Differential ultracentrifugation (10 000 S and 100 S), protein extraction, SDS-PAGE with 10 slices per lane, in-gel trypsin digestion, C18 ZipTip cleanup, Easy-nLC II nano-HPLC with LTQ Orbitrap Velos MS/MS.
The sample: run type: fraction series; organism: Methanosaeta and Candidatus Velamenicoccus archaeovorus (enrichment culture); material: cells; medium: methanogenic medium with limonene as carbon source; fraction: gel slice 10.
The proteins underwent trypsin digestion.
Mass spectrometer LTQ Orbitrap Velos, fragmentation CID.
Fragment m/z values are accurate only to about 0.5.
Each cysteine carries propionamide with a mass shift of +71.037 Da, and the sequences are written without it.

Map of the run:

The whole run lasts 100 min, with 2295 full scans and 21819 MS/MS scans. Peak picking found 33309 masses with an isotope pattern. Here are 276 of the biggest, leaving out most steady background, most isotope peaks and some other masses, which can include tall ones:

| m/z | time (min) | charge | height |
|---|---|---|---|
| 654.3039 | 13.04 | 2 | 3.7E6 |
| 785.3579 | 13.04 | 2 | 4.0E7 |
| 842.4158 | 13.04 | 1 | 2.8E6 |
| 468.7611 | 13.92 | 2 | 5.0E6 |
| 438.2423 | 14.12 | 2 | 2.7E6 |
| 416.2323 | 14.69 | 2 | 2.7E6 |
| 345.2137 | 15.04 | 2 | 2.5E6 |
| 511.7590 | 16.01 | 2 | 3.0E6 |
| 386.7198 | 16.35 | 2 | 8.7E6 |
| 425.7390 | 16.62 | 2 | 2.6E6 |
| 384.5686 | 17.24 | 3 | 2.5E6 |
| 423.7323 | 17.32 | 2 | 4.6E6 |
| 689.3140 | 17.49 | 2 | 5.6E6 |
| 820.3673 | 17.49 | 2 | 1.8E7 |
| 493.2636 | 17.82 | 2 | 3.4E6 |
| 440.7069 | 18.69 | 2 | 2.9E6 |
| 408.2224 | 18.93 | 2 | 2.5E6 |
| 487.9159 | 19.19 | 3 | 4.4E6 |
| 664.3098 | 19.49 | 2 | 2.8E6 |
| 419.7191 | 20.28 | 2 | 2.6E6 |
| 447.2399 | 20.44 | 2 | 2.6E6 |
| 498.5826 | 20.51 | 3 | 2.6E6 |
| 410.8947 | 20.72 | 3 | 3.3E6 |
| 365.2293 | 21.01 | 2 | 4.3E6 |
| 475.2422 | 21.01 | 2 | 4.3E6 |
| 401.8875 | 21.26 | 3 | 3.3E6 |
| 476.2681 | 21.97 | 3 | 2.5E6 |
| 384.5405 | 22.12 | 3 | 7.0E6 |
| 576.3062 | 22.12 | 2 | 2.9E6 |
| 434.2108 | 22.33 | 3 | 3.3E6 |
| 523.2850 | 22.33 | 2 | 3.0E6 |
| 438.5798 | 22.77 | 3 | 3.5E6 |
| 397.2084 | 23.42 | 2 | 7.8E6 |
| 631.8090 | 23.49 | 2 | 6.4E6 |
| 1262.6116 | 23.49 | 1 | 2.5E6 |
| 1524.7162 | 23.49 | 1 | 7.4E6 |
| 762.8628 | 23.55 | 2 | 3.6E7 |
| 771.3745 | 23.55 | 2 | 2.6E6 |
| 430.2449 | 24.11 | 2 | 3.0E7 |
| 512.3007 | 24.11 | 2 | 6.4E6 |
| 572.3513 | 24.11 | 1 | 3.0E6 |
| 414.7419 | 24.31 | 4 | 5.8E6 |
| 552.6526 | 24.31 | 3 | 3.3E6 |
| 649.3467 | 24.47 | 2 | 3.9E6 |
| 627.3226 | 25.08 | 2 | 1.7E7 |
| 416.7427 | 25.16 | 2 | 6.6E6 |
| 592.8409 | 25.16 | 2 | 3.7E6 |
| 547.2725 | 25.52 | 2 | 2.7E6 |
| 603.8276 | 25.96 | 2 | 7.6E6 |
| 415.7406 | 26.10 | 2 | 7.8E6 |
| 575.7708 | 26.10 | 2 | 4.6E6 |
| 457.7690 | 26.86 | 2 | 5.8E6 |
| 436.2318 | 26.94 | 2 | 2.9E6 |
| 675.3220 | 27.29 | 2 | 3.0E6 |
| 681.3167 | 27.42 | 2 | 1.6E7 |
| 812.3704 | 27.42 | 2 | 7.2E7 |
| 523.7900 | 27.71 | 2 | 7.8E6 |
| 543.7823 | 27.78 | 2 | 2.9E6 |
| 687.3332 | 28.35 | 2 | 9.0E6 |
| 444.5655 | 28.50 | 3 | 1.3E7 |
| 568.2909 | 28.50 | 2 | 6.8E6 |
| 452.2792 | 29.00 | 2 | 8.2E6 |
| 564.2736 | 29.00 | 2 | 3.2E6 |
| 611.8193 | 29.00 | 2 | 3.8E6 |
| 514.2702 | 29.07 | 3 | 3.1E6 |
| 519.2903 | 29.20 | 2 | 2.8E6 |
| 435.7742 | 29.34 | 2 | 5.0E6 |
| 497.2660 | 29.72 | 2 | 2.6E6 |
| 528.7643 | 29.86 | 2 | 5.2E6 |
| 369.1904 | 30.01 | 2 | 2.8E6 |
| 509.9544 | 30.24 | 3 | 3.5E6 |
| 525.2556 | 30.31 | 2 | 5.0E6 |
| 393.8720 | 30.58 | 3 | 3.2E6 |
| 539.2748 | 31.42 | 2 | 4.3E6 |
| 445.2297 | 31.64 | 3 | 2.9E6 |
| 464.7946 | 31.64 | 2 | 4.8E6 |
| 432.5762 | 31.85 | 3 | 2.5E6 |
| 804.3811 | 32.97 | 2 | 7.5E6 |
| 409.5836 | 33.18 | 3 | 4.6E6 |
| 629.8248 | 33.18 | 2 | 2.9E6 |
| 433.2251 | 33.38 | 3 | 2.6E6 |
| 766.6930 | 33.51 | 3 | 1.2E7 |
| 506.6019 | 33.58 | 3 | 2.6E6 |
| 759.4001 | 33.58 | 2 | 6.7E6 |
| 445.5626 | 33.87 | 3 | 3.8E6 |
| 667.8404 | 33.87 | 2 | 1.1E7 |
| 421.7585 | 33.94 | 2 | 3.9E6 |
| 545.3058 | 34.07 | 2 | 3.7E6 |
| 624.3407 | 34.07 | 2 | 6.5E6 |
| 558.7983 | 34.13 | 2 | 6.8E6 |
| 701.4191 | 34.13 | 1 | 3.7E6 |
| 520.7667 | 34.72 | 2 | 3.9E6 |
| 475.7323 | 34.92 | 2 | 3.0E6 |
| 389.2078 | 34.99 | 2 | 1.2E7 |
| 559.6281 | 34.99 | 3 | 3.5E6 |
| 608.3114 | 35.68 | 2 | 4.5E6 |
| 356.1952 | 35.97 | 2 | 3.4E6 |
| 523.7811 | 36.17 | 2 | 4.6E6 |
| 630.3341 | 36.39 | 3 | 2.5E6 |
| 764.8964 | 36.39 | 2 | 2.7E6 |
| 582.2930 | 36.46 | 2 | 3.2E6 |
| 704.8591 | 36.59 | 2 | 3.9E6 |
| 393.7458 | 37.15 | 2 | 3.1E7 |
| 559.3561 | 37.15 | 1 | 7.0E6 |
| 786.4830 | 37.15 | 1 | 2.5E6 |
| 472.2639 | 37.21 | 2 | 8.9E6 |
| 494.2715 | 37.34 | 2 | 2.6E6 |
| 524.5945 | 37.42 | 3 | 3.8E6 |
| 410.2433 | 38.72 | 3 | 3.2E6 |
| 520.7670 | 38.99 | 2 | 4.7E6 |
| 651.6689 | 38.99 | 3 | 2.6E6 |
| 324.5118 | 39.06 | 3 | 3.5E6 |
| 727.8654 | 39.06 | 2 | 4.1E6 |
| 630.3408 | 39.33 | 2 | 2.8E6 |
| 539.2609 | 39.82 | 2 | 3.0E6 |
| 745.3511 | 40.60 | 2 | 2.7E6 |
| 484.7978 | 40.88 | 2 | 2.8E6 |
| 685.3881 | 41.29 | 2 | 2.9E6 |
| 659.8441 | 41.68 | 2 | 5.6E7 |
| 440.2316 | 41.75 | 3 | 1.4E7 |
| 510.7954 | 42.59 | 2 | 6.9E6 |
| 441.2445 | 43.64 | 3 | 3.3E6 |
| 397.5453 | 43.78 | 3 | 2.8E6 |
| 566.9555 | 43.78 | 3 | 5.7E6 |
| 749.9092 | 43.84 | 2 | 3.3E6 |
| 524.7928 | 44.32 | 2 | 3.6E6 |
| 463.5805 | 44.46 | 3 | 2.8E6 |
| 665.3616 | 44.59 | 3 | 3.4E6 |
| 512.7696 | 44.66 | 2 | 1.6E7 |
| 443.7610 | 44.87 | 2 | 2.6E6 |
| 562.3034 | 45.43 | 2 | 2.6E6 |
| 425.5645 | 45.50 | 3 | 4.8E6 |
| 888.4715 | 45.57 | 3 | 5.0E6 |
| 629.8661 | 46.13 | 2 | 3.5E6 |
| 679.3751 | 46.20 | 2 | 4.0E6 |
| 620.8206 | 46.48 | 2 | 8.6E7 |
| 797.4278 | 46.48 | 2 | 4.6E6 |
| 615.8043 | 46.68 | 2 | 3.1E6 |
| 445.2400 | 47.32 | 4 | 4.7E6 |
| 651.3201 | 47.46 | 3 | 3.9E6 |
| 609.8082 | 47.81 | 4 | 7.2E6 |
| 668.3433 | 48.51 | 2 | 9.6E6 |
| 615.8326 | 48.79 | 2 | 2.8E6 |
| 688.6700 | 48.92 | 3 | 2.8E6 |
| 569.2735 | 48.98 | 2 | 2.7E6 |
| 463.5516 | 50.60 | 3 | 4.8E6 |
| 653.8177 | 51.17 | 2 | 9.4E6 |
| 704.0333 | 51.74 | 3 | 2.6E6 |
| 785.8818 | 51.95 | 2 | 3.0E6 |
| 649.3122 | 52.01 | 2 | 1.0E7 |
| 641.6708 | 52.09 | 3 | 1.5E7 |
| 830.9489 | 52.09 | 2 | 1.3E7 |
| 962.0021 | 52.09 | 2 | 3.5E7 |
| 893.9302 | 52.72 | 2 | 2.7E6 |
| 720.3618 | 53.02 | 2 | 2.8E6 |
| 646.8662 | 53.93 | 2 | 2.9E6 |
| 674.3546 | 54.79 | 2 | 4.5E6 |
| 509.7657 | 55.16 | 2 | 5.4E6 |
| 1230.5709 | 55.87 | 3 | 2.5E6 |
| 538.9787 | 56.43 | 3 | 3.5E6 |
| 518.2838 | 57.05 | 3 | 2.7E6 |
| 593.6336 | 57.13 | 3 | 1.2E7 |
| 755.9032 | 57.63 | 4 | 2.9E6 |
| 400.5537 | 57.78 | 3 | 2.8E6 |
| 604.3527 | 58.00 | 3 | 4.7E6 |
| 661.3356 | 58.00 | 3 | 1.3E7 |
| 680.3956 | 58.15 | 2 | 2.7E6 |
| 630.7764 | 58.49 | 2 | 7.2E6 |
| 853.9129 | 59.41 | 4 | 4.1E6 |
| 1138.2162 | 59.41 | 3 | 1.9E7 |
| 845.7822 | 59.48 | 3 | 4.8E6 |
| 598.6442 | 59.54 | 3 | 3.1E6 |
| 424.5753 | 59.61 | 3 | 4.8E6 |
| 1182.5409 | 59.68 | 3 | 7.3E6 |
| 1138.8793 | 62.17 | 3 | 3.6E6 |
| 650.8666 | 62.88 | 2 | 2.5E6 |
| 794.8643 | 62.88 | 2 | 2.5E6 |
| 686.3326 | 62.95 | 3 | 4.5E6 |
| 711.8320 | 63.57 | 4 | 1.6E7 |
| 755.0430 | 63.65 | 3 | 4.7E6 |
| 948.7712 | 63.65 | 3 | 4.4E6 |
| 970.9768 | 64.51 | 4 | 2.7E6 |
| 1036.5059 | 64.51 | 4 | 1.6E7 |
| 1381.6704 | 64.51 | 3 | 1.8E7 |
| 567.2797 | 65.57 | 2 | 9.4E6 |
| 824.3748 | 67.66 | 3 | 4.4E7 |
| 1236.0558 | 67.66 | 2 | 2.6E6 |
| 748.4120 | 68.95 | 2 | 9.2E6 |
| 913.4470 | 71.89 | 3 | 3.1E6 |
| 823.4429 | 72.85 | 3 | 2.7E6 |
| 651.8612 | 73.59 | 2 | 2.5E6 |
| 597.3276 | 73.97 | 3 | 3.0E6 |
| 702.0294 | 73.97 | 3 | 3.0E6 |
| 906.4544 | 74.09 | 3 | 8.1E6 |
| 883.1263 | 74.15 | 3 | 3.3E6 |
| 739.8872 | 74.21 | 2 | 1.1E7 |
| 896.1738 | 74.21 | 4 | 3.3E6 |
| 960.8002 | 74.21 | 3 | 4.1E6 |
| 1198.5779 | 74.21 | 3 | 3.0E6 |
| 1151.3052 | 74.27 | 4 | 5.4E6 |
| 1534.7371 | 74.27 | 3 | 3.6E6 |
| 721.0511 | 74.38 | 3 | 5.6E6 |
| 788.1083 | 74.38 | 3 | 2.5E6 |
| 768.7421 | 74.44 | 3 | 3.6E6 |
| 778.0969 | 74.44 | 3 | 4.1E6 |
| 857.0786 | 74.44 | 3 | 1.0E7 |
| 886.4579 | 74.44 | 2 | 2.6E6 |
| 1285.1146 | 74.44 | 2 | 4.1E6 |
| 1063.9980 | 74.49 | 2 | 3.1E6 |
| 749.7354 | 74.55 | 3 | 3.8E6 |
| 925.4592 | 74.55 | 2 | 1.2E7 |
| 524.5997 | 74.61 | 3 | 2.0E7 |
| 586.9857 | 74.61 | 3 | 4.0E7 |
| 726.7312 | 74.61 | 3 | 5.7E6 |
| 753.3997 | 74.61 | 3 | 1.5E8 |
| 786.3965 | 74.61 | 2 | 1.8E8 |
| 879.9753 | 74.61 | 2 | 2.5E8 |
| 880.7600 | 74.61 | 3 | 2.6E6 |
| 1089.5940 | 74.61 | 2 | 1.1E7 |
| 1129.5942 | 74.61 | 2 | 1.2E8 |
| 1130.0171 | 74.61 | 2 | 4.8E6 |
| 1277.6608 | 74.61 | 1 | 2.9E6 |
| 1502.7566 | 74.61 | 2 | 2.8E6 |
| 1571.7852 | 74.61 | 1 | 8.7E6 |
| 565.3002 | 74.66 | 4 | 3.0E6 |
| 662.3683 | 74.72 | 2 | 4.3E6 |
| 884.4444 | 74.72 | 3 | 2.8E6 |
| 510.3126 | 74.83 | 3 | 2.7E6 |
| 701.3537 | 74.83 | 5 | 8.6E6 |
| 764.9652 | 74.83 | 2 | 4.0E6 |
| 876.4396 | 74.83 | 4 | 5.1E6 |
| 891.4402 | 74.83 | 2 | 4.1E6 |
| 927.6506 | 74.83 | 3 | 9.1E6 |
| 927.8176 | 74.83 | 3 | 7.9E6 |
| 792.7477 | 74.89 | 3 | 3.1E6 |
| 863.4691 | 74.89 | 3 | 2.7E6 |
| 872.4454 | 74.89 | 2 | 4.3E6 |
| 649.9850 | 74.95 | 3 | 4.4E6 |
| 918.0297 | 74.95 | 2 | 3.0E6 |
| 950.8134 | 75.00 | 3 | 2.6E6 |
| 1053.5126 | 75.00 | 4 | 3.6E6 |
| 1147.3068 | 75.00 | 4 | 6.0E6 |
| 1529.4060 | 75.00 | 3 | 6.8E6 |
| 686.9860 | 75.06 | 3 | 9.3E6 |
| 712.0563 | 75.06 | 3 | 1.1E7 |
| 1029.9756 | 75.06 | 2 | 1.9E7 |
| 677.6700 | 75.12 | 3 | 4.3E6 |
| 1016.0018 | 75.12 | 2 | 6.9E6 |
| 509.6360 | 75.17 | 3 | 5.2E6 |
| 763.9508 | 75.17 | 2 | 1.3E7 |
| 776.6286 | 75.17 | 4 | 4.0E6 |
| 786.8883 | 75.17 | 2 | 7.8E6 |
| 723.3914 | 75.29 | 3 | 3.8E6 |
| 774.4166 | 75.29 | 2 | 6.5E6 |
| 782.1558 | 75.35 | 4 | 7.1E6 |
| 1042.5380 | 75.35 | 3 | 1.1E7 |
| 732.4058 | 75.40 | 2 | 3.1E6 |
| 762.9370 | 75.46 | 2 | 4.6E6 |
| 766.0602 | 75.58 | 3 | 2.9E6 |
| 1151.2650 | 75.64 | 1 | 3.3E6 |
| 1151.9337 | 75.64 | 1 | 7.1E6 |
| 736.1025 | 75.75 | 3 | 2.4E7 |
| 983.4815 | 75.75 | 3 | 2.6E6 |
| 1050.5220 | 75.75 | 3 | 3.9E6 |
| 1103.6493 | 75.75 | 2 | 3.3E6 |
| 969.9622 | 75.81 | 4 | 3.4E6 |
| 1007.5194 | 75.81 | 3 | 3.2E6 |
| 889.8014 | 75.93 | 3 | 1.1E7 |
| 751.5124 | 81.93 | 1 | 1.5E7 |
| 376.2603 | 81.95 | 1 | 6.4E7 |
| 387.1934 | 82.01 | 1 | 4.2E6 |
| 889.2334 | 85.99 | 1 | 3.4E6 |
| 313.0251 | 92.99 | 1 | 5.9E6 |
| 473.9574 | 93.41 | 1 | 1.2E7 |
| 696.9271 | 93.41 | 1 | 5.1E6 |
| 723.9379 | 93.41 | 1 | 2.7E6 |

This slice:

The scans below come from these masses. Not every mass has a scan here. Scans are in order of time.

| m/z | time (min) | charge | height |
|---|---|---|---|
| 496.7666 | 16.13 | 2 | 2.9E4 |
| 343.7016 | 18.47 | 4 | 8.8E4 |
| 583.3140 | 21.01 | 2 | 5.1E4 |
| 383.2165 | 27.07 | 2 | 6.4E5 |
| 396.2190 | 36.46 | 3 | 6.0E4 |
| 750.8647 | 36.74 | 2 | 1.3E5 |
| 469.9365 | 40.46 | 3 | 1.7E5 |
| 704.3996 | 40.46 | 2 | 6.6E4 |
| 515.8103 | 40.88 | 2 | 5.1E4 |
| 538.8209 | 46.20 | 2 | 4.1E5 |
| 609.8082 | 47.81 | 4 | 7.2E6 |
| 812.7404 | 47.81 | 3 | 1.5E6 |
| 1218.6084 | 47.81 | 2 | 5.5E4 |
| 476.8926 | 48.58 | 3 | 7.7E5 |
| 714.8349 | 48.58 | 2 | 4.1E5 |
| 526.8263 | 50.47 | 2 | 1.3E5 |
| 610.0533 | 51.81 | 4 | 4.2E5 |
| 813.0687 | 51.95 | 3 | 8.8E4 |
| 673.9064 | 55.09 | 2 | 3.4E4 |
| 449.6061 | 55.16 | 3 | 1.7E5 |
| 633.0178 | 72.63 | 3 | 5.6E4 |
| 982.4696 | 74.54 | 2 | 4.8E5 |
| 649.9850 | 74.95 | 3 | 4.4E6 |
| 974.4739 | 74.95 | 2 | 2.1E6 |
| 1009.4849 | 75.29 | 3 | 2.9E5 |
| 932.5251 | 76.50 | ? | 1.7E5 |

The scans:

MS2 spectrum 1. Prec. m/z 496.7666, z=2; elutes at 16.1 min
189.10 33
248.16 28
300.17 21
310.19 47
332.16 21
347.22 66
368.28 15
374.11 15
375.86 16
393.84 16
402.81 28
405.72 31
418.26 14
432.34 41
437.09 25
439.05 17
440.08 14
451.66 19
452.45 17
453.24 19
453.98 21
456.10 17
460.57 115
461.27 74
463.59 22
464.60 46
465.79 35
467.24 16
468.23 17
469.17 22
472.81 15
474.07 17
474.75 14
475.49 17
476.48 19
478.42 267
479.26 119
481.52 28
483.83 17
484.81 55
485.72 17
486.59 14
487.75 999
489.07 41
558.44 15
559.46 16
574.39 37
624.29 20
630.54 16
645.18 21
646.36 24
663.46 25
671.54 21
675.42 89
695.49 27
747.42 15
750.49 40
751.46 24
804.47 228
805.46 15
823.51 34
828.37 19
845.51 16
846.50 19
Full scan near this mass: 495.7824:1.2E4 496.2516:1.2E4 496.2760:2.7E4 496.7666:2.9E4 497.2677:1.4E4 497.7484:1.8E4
Peak identities:
ion	m/z
y3	347.22
y5	574.39
y6	675.42
y7	804.47
y7 2+	402.81
b2	189.10
b6	646.36
b3-H2O	300.17
prec-H2O 2+	487.75
y7 M+1	805.46
Proposed peptide: STETNITVK [very strong]

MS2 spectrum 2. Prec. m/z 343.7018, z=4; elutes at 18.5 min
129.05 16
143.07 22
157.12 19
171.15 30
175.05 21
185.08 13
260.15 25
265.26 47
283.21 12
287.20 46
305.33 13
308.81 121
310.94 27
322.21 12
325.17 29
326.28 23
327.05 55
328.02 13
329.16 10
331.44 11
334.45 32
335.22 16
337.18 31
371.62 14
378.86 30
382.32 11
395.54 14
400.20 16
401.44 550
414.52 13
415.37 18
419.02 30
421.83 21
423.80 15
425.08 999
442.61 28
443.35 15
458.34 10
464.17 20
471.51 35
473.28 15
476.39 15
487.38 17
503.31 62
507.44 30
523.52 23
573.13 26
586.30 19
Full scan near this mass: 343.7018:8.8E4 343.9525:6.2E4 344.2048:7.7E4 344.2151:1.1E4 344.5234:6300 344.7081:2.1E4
Peak identities:
ion	m/z
y2	260.15
y5 2+	308.81
y9 2+	523.52
y12 3+	425.08
b2	171.15
b4	327.05
b8 2+	378.86
a2	143.07
y11 3+ or y7 2+	401.44
Proposed peptide: VAGVDKGEVKEIK [strong]

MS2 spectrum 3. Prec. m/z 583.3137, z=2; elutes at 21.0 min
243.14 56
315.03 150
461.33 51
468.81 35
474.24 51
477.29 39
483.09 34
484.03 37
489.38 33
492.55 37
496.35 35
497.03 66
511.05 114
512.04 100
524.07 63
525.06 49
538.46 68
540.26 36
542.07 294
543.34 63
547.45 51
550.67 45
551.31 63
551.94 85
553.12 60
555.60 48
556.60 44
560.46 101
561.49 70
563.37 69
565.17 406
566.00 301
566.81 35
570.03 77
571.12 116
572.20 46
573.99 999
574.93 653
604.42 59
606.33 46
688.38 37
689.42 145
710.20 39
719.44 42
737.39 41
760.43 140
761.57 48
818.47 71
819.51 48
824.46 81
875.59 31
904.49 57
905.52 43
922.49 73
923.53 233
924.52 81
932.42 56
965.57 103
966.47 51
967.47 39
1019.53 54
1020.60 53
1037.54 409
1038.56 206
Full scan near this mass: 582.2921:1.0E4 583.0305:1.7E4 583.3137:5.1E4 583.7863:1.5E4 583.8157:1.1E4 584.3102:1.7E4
Peak identities:
ion	m/z
y4	461.33
y5	560.46
y6	689.42
y7	760.43
y8	923.53
y9	1037.54
b2	243.14
b4	477.29
b5	606.33
b8	932.42
y5-NH3	543.34
b6-NH3	688.38
a8	904.49
prec-H2O 2+	573.99
y7 M+1	761.57
y8 M+1	924.52
y9 M+1	1038.56
Proposed peptide: KNYAEVNLSK [very strong]

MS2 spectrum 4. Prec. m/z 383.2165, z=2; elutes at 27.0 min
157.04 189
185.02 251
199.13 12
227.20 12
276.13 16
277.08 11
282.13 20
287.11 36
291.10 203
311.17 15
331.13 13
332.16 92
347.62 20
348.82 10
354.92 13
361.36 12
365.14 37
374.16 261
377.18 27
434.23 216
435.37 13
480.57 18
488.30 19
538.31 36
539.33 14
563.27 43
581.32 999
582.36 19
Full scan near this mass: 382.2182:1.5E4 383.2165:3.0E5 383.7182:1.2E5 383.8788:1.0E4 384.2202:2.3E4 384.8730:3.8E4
Peak identities:
ion	m/z
y3	377.18
y4	434.23
y5	581.32
y5 2+	291.10
b2	185.02
b3	332.16
y1-H2O or a2	157.04
prec-H2O 2+	374.16
y4 M+1	435.37
y5 M+1	582.36
Proposed peptide: ALFGTTR [very strong]

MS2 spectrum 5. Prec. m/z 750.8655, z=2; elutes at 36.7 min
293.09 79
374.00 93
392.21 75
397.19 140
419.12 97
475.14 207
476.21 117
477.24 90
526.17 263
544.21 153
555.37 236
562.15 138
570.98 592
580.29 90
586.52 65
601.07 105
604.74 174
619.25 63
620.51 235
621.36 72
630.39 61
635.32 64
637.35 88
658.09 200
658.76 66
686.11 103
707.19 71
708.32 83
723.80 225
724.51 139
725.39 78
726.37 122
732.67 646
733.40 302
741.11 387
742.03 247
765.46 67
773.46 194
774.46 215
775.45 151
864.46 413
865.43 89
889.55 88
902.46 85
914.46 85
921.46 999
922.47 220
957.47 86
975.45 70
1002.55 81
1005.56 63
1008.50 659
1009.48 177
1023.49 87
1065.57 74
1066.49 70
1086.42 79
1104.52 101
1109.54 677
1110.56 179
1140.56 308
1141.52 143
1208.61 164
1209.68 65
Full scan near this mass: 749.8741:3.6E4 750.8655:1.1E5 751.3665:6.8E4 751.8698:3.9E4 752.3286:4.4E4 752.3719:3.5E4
Peak identities:
ion	m/z
y3	397.19
y4	526.17
y7	864.46
y8	921.46
y9	1008.50
y10	1109.54
y10 2+	555.37
y11	1208.61
y11 2+	604.74
b2	293.09
b3	392.21
b5	580.29
b6	637.35
b9	975.45
b10	1104.52
b4-H2O	475.14
b5-H2O	562.15
b6-H2O	619.25
b9-H2O	957.47
b10-H2O	1086.42
y7 M+1	865.43
y8 M+1	922.47
y9 M+1	1009.48
y10 M+1	1110.56
y11 M+1	1209.68
Proposed peptide: EYVTSGPQLESYK [very strong]

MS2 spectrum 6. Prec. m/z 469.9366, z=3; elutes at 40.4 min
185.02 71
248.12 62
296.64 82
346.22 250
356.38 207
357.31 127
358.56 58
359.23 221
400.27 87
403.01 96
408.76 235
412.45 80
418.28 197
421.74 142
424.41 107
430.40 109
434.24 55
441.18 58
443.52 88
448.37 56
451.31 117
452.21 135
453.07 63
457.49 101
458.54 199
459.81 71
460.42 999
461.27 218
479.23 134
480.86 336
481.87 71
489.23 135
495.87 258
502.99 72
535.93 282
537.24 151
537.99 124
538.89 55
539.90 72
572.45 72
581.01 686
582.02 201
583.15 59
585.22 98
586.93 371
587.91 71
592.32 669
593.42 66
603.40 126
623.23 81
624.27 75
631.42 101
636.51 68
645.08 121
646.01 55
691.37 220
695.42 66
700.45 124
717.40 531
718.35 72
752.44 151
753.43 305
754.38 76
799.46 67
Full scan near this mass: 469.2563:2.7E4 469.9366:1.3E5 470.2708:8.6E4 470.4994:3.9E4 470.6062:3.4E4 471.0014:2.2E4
Peak identities:
ion	m/z
y2	248.12
y4	418.28
y5	489.23
y6	603.40
y7	717.40
y7 2+	359.23
y8 2+	408.76
b4	479.23
b5	592.32
b5 2+	296.64
b6	691.37
b6 2+	346.22
b8 2+	460.42
b9 2+	495.87
b11 2+	581.01
b12 2+	631.42
b8-H2O 2+ or a4	451.31
b5 M+1	593.42
y7 M+1	718.35
Proposed peptide: HLDILVNNAGITK [very strong]

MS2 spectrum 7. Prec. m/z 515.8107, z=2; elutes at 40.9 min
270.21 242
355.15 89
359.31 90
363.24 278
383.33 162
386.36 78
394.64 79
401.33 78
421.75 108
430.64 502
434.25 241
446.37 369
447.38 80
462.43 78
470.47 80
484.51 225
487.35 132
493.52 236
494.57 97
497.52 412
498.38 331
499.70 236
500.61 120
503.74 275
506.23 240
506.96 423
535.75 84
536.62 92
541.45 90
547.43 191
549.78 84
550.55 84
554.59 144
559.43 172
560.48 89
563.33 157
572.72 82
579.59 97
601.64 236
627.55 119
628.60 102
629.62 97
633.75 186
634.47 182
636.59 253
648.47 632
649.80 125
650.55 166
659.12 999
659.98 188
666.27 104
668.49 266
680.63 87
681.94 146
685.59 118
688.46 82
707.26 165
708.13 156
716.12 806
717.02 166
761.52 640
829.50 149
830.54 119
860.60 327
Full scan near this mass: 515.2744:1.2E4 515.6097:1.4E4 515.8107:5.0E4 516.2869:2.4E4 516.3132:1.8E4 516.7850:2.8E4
Peak identities:
ion	m/z
y3	363.24
y4	434.25
y5	547.43
y6	648.47
y7	761.52
y8	860.60
y9 2+	487.35
b3	270.21
b4	383.33
b7	668.49
prec-H2O 2+	506.96
Proposed peptide: GLVITIASEK [very strong]

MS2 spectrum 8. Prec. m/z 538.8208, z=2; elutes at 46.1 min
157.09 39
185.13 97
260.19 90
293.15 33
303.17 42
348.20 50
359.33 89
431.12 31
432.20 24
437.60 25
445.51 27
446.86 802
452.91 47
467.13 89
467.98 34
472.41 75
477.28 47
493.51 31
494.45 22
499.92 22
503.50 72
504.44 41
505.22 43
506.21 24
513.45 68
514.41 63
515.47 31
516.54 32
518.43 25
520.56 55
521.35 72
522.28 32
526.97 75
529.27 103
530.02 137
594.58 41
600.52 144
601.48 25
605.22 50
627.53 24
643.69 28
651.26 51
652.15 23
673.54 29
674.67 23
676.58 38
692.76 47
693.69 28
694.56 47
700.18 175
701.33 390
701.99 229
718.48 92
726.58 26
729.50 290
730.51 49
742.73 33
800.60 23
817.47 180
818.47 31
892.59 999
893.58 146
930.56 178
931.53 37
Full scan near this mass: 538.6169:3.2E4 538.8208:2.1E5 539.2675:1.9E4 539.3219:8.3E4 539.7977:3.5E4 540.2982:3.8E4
Peak identities:
ion	m/z
y2	260.19
y3	359.33
y4	472.41
y5	600.52
y6	729.50
y7	892.59
y7 2+	446.86
b2	185.13
b3	348.20
b4	477.28
b6	718.48
b7	817.47
b8	930.56
b6-NH3	701.33
a2	157.09
prec-H2O 2+	530.02
y5 M+1	601.48
y6 M+1	730.51
b7 M+1	818.47
y7 M+1	893.58
b8 M+1	931.53
Proposed peptide: ALYEQIVLK [very strong]

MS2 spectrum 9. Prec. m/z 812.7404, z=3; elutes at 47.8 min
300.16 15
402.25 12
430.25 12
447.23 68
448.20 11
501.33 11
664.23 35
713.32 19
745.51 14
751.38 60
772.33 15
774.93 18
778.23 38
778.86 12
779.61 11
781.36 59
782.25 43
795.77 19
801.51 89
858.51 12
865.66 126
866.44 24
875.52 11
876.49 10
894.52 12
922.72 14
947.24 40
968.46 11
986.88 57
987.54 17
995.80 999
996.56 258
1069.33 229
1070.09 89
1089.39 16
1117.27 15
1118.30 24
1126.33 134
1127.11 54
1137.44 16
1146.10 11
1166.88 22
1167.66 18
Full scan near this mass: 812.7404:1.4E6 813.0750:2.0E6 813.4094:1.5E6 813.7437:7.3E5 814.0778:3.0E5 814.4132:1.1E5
Peak identities:
ion	m/z
y13 2+	781.36
y15 2+	865.66
y16 2+	947.24
y17 2+	995.80
y19 2+	1126.33
y19 3+	751.38
b4	447.23
y18 2+ or b10	1069.33
b4 M+1	448.20
Proposed peptide: NANFPYPAPPKETDDYDKIIK [very strong]

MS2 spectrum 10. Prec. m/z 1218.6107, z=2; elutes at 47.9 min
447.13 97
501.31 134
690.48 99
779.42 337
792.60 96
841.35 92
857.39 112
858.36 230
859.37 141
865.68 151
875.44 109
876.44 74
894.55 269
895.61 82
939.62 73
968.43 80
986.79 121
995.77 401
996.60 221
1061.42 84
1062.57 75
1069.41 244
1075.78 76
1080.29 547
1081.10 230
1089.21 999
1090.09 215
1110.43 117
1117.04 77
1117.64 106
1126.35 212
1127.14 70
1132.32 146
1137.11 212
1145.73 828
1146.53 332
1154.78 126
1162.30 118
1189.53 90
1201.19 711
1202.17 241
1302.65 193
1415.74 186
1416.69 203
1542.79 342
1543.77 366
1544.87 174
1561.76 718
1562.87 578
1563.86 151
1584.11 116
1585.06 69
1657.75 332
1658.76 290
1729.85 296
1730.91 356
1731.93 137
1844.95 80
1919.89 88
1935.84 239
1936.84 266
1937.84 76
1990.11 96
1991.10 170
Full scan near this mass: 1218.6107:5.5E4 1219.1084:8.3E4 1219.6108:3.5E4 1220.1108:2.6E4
Same neutral mass as scan 9, at another charge and at about the same time. Shared peaks include scan 9's b4, y15 2+, y17 2+ and y19 2+.
Peak identities:
ion	m/z
y4	501.31
y6	779.42
y7	894.55
y9	1110.43
y13	1561.76
y15	1729.85
y15 2+	865.68
y17	1990.11
y17 2+	995.77
y19 2+	1126.35
b4	447.13
b8	875.44
b10	1069.41
b14	1542.79
b15	1657.75
b17	1935.84
b17 2+	968.43
b19 2+	1089.21
b20 2+	1145.73
y19-H2O 2+	1117.04
b8-H2O	857.39
b8-NH3	858.36
b8-NH3 M+1	859.37
y7 M+1	895.61
y13 M+1	1562.87
b15 M+1	1658.76
y15 M+1	1730.91
b17 M+1	1936.84
Proposed peptide: NANFPYPAPPKETDDYDKIIK [very strong]

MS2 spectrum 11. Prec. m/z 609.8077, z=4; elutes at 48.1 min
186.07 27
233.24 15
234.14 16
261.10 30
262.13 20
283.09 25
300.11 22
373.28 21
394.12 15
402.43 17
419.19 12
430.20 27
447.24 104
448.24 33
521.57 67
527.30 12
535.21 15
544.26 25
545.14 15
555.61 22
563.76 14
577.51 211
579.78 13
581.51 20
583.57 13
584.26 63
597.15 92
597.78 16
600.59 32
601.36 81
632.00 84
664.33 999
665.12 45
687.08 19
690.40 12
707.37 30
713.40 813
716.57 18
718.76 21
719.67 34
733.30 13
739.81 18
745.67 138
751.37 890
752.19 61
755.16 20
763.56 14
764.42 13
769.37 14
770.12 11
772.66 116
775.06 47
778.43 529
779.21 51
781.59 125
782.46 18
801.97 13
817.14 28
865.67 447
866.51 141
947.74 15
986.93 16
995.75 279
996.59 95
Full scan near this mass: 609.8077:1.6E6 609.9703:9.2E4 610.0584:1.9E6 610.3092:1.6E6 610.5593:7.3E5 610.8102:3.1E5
The same neutral mass as scan 9, at another charge and at about the same time. The peaks in common include that scan's b4, y13 2+, y15 2+, y17 2+ and y19 3+.
Peak identities:
ion	m/z
y3	373.28
y13 2+	781.59
y14 2+	817.14
y15 2+	865.67
y15 3+	577.51
y16 3+	632.00
y17 2+	995.75
y18 3+	713.40
y19 3+	751.37
b2	186.07
b3	300.11
b4	447.24
b5	544.26
b6	707.37
b3-NH3	283.09
b4-NH3	430.20
b4 M+1	448.24
Proposed peptide: NANFPYPAPPKETDDYDKIIK [very strong]

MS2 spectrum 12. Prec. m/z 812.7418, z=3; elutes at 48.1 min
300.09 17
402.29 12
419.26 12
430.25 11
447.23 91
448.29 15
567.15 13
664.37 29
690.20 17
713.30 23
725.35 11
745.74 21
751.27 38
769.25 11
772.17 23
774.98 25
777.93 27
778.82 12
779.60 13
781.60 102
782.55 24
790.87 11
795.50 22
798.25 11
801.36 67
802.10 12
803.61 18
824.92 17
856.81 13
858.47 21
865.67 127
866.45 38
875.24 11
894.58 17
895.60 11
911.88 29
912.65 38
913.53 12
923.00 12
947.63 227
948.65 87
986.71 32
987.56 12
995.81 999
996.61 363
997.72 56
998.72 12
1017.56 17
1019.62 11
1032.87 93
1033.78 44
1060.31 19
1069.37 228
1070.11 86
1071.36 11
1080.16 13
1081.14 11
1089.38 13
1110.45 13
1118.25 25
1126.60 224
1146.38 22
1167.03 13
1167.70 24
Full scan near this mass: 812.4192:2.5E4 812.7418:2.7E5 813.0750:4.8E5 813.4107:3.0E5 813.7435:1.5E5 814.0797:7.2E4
Same neutral mass as scan 11, at another charge and at about the same time. Recurring here: that scan's b4, y13 2+, y15 2+, y17 2+, y18 3+ and y19 3+.
Peak identities:
ion	m/z
y13 2+	781.60
y15 2+	865.67
y17 2+	995.81
y18 3+	713.30
y19 3+	751.27
y20 3+	774.98
b4	447.23
b18 2+	1032.87
y17-H2O 2+	986.71
b8-NH3	858.47
b10 or y18 2+	1069.37
b4 M+1	448.29
Proposed peptide: NANFPYPAPPKETDDYDKIIK [very strong]

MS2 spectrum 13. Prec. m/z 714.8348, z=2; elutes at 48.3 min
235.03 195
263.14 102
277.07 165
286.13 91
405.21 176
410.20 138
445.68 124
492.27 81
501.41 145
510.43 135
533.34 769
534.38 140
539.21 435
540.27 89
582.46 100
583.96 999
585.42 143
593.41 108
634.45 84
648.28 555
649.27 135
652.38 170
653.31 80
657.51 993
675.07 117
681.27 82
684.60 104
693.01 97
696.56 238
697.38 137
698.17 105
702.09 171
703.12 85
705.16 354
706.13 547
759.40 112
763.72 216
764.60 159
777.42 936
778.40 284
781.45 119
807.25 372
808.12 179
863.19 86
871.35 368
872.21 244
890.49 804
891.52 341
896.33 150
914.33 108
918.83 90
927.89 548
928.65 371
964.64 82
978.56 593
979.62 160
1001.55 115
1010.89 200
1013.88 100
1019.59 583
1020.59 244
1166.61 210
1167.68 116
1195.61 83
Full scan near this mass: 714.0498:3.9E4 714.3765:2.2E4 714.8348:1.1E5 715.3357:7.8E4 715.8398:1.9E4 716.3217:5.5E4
Peak identities:
ion	m/z
y3	405.21
y4	533.34
y5	648.28
y6	777.42
y7	890.49
y8	1019.59
y8 2+	510.43
y9	1166.61
y9 2+	583.96
y10 2+	657.51
b2	263.14
b3	410.20
b4	539.21
b5	652.38
b6	781.45
b7	896.33
y6-H2O	759.40
y8-H2O	1001.55
prec-H2O 2+	706.13
y4 M+1	534.38
b4 M+1	540.27
y5 M+1	649.27
b5 M+1	653.31
y6 M+1	778.40
y7 M+1	891.52
y8 M+1	1020.59
y9 M+1	1167.68
Proposed peptide: DFFEIEDKTER [very strong]

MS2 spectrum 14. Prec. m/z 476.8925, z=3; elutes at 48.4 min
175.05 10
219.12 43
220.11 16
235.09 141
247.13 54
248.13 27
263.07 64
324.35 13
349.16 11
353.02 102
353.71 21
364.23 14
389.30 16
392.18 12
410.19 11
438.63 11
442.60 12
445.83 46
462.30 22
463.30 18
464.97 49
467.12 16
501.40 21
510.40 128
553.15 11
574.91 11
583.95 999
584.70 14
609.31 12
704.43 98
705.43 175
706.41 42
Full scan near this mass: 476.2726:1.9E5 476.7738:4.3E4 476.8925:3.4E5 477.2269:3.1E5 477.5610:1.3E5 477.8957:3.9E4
The same neutral mass as scan 13, in a different charge state and at about the same time. The peaks in common include that scan's b2, y8 2+ and y9 2+.
Peak identities:
ion	m/z
y7 2+	445.83
y8 2+	510.40
y9 2+	583.95
b2	263.07
y8-H2O 2+	501.40
a2	235.09
Proposed peptide: DFFEIEDKTER [very strong]

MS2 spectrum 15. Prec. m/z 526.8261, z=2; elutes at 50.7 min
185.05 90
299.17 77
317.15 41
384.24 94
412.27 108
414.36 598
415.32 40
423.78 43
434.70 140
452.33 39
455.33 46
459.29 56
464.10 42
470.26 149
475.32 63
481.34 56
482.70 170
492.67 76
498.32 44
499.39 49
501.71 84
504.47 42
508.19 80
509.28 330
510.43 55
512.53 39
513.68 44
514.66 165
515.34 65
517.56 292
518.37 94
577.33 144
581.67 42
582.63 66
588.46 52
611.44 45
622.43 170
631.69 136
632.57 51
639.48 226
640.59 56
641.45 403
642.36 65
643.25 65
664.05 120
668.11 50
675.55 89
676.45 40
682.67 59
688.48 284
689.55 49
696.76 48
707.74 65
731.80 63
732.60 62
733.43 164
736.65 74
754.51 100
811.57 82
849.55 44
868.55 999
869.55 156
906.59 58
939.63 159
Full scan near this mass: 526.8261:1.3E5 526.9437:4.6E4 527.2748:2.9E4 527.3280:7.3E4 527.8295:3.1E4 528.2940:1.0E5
Peak identities:
ion	m/z
y3	317.15
y4	414.36
y6	641.45
y7	754.51
y8	811.57
y9	868.55
y10	939.63
y10 2+	470.26
b2	185.05
b4	299.17
b5	412.27
b7	639.48
b10	906.59
b6-NH3	509.28
b7-NH3	622.43
a6	498.32
a7	611.44
y4 M+1	415.32
b7 M+1	640.59
y6 M+1	642.36
y9 M+1	869.55
Proposed peptide: LAGGLNIPGLK [very strong]

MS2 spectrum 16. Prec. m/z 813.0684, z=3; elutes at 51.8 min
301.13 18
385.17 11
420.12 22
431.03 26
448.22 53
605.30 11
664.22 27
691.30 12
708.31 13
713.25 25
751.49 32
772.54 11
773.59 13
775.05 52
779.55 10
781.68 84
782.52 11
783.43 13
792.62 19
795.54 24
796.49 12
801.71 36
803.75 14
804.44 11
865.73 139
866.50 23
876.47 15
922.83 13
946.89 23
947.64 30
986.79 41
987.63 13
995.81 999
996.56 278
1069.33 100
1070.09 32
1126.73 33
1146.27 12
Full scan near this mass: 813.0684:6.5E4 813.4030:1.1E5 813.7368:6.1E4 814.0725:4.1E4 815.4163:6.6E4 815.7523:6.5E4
Against scan 10, this peptide measures about 0.98 Da heavier. Shared peaks include scan 10's y15 2+, y17 2+ and y19 2+.
Peak identities:
ion	m/z
y13 2+	781.68
y15 2+	865.73
y16 2+	946.89
y17 2+	995.81
y18 2+	1069.33
y18 3+	713.25
y19 2+	1126.73
y19 3+	751.49
b4	448.22
a4	420.12
Proposed peptide: NAN(+0.98)FPYPAPPKETDDYDKIIK [moderate]; alternatively N(+0.98)ANFPYPAPPKETDDYDKIIK [very weak]

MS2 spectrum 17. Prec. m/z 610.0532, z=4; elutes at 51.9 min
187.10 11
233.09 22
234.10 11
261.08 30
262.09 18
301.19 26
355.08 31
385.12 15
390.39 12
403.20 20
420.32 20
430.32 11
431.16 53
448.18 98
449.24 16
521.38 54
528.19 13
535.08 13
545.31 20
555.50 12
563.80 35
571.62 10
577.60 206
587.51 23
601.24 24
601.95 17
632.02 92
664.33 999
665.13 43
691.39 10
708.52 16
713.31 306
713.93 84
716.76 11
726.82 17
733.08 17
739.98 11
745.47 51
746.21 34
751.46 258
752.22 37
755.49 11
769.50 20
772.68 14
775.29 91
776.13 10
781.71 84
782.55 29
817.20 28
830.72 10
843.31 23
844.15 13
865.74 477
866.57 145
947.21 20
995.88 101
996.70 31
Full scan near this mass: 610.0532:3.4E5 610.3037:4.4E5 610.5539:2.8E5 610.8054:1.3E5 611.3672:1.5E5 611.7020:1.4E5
Relative to scan 12, this peptide measures about 0.98 Da heavier. Recurring here: scan 12's y13 2+, y15 2+, y17 2+, y18 3+ and y19 3+.
Peak identities:
ion	m/z
y13 2+	781.71
y13 3+	521.38
y14 2+	817.20
y15 2+	865.74
y15 3+	577.60
y16 2+	947.21
y16 3+	632.02
y17 2+	995.88
y18 3+	713.31
y19 3+	751.46
b3	301.19
b4	448.18
b4-NH3	431.16
b12 2+ or y17 3+	664.33
b4 M+1	449.24
Proposed peptide: N(+0.98)ANFPYPAPPKETDDYDKIIK [weak]; alternatively NAN(+0.98)FPYPAPPKETDDYDKIIK [weak]

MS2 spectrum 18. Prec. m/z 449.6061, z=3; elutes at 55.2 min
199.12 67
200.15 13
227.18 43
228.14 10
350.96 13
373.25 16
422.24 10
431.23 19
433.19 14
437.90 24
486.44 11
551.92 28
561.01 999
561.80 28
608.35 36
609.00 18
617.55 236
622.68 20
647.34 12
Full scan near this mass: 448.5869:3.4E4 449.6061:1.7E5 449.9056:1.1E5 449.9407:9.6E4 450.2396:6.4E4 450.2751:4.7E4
Peak identities:
ion	m/z
y9 2+	561.01
b2	227.18
y9-H2O 2+	551.92
y10-H2O 2+	608.35
a2	199.12
y10 2+ or b5	617.55
Proposed peptide: LLSRFDEIILK [strong]

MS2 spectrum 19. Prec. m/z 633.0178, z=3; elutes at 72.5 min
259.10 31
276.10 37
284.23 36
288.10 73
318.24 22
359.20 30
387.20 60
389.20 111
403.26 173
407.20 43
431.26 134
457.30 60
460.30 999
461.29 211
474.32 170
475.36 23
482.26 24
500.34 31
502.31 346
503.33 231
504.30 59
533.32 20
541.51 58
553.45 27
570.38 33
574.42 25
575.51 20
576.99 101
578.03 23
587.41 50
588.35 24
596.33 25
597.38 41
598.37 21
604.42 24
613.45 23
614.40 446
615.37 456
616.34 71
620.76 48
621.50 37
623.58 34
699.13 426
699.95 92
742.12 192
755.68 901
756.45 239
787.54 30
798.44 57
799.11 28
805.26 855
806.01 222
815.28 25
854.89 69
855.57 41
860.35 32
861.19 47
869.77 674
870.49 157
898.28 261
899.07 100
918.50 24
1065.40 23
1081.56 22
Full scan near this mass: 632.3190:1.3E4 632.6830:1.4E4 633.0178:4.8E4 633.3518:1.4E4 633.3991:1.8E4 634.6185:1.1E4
Peak identities:
ion	m/z
y5	574.42
y7	787.54
y8	918.50
y9	1081.56
y9 2+	541.51
y10 2+	576.99
y12 2+	699.13
y13 2+	755.68
y14 2+	805.26
y15 2+	869.77
y16 2+	898.28
b3	288.10
b4	387.20
b5	500.34
y4-H2O	457.30
b5-H2O	482.26
Proposed peptide: TGEVLMLAYMNVVSIKK selected as M+1 [very strong]

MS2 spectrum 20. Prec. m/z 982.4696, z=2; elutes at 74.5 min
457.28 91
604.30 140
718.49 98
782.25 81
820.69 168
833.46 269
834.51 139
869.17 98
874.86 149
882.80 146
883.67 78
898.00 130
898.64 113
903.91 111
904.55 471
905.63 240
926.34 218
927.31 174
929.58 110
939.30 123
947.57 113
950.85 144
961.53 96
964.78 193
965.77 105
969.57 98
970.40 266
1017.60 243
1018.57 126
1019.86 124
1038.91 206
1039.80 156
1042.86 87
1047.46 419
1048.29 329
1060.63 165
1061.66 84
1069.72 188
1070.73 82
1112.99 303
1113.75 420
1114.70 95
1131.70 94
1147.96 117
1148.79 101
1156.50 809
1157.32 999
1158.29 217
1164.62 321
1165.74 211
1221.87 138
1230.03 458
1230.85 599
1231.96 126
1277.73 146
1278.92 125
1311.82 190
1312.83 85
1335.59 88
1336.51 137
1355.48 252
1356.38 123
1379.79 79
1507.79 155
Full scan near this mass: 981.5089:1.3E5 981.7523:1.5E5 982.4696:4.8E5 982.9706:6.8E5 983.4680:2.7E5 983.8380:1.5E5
Peak identities:
ion	m/z
y4	604.30
y5	718.49
y6	833.46
y7	904.55
y8	1017.60
y9	1164.62
y10	1277.73
b8	947.57
b9	1060.63
b10	1131.70
b8-H2O	929.58
y3 or b4	457.28
y12 or b13	1507.79
y6 M+1	834.51
y7 M+1	905.63
y8 M+1	1018.57
b9 M+1	1061.66
y9 M+1	1165.74
y10 M+1	1278.92
Proposed peptide: IIDDETLM(+15.99)IADNFFYK [very strong]

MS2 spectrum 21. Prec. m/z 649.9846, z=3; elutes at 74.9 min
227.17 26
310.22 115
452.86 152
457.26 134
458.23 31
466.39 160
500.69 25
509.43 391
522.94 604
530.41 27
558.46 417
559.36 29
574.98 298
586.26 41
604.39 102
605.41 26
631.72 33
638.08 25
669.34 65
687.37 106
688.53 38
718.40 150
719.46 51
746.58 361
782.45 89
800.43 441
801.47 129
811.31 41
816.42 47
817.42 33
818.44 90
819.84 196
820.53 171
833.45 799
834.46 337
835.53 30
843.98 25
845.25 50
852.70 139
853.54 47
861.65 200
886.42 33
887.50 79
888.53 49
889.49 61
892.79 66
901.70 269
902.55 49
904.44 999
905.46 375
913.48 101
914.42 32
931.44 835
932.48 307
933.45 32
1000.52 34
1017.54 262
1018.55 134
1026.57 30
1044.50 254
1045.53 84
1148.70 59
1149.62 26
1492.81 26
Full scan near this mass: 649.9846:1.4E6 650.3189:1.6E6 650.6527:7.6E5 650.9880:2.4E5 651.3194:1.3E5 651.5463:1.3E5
Against scan 20, the neutral mass is about 15.99 Da lighter. The peaks in common include that scan's y4, y5, y6, y7 and y8. Moved by the same mass: scan 20's b8 to 931.44, b9 to 1044.50, y9 to 1148.70.
Peak identities:
ion	m/z
y2	310.22
y4	604.39
y5	718.40
y6	833.45
y7	904.44
y7 2+	452.86
y8	1017.54
y8 2+	509.43
y9	1148.70
y9 2+	574.98
y14 2+	861.65
b2	227.17
b5	586.26
b6	687.37
b7	800.43
b8	931.44
b8 2+	466.39
b9	1044.50
b9 2+	522.94
b10 2+	558.46
b14 2+	819.84
b15 2+	901.70
y6-NH3	816.42
y7-H2O	886.42
y7-NH3	887.50
y8-NH3	1000.52
b6-H2O	669.34
b7-H2O	782.45
b8-H2O	913.48
b9-H2O	1026.57
y3 or b4	457.26
y12 2+ or b13 2+	746.58
y4 M+1	605.41
b6 M+1	688.53
y5 M+1	719.46
b7 M+1	801.47
y6 M+1	834.46
y7-NH3 M+1	888.53
y7 M+1	905.46
b8-H2O M+1	914.42
b8 M+1	932.48
y8 M+1	1018.55
b9 M+1	1045.53
y9 M+1	1149.62
Proposed peptide: IIDDETLMIADNFFYK [very strong]

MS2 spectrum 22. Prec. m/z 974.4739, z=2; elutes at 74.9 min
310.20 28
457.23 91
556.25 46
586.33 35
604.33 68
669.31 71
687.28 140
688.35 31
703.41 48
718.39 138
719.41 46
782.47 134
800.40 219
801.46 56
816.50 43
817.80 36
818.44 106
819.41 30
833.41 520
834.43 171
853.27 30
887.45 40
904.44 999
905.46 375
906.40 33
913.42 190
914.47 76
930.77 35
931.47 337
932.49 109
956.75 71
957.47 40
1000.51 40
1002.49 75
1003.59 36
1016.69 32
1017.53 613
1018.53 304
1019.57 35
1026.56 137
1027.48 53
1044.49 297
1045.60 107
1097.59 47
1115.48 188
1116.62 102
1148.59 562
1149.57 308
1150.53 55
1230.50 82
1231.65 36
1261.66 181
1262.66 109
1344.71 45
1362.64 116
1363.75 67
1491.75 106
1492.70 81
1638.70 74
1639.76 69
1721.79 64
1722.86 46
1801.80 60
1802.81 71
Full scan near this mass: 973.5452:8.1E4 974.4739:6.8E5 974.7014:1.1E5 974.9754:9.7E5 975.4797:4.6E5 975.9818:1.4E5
Same neutral mass as scan 21, at another charge and at about the same time. The peaks in common include scan 21's b9, y2, y4, y5, y6, y7, y8 and y9.
Peak identities:
ion	m/z
y2	310.20
y4	604.33
y5	718.39
y6	833.41
y7	904.44
y8	1017.53
y9	1148.59
y10	1261.66
y11	1362.64
y14	1721.79
b6	687.28
b7	800.40
b8	931.47
b9	1044.49
b10	1115.48
b11	1230.50
b14	1638.70
b15	1801.80
y6-NH3	816.50
y7-NH3	887.45
y8-NH3	1000.51
b6-H2O	669.31
b7-H2O	782.47
b8-H2O	913.42
b9-H2O	1026.56
b10-H2O	1097.59
y3 or b4	457.23
y12 or b13	1491.75
b6 M+1	688.35
y5 M+1	719.41
b7 M+1	801.46
y6 M+1	834.43
y7 M+1	905.46
b8 M+1	932.49
y8 M+1	1018.53
b9-H2O M+1	1027.48
b9 M+1	1045.60
b10 M+1	1116.62
y9 M+1	1149.57
b11 M+1	1231.65
y10 M+1	1262.66
y11 M+1	1363.75
b14 M+1	1639.76
y14 M+1	1722.86
b15 M+1	1802.81
Proposed peptide: IIDDETLMIADNFFYK [very strong]

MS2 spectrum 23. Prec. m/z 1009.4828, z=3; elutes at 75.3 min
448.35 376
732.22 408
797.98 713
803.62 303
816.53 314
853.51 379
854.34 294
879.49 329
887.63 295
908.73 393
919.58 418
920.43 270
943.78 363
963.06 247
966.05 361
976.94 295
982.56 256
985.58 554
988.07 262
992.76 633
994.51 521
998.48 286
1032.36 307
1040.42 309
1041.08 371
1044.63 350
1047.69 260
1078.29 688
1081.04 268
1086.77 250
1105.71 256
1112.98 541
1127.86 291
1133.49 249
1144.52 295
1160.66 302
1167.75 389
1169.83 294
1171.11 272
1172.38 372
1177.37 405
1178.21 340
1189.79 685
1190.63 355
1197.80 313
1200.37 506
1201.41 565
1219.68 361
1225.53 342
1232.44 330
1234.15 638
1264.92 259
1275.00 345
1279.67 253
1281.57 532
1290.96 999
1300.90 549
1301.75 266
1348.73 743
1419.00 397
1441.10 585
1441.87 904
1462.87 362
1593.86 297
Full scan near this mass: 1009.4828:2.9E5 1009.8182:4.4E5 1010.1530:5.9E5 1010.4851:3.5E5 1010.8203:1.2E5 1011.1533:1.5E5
Peak identities:
ion	m/z
y3	448.35
y6	803.62
y10	1189.79
b13	1462.87
b13 2+	732.22
b14	1593.86
b16 2+	919.58
b17 2+	976.94
b18 2+	1040.42
b20 2+	1112.98
b21 2+	1177.37
b25 2+	1441.10
b9-NH3	998.48
y10 M+1	1190.63
Proposed peptide: TFANLQENPNAVYMIMNQGSEILDWK [weak]

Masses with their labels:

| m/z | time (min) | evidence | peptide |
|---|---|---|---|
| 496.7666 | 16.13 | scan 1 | STETNITVK |
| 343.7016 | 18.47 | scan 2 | VAGVDKGEVKEIK |
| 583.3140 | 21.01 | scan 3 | KNYAEVNLSK |
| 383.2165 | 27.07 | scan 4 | ALFGTTR |
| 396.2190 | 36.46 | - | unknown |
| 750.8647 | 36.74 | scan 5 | EYVTSGPQLESYK |
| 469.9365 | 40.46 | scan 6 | HLDILVNNAGITK |
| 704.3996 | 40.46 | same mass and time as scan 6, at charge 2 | HLDILVNNAGITK |
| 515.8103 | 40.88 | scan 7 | GLVITIASEK |
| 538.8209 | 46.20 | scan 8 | ALYEQIVLK |
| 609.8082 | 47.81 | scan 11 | NANFPYPAPPKETDDYDKIIK |
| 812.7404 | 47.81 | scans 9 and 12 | NANFPYPAPPKETDDYDKIIK |
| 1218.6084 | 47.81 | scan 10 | NANFPYPAPPKETDDYDKIIK |
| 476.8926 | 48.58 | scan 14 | DFFEIEDKTER |
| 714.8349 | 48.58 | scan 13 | DFFEIEDKTER |
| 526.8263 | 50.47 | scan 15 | LAGGLNIPGLK |
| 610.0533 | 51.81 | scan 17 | N(+0.98)ANFPYPAPPKETDDYDKIIK (site uncertain) |
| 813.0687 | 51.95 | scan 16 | NAN(+0.98)FPYPAPPKETDDYDKIIK (site uncertain) |
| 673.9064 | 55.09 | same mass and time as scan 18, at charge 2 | LLSRFDEIILK |
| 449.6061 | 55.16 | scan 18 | LLSRFDEIILK |
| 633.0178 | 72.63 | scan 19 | TGEVLMLAYMNVVSIKK selected as M+1 |
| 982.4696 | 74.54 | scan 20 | IIDDETLM(+15.99)IADNFFYK |
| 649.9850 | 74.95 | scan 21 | IIDDETLMIADNFFYK |
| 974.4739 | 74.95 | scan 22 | IIDDETLMIADNFFYK |
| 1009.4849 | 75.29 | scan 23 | TFANLQENPNAVYMIMNQGSEILDWK (uncertain) |
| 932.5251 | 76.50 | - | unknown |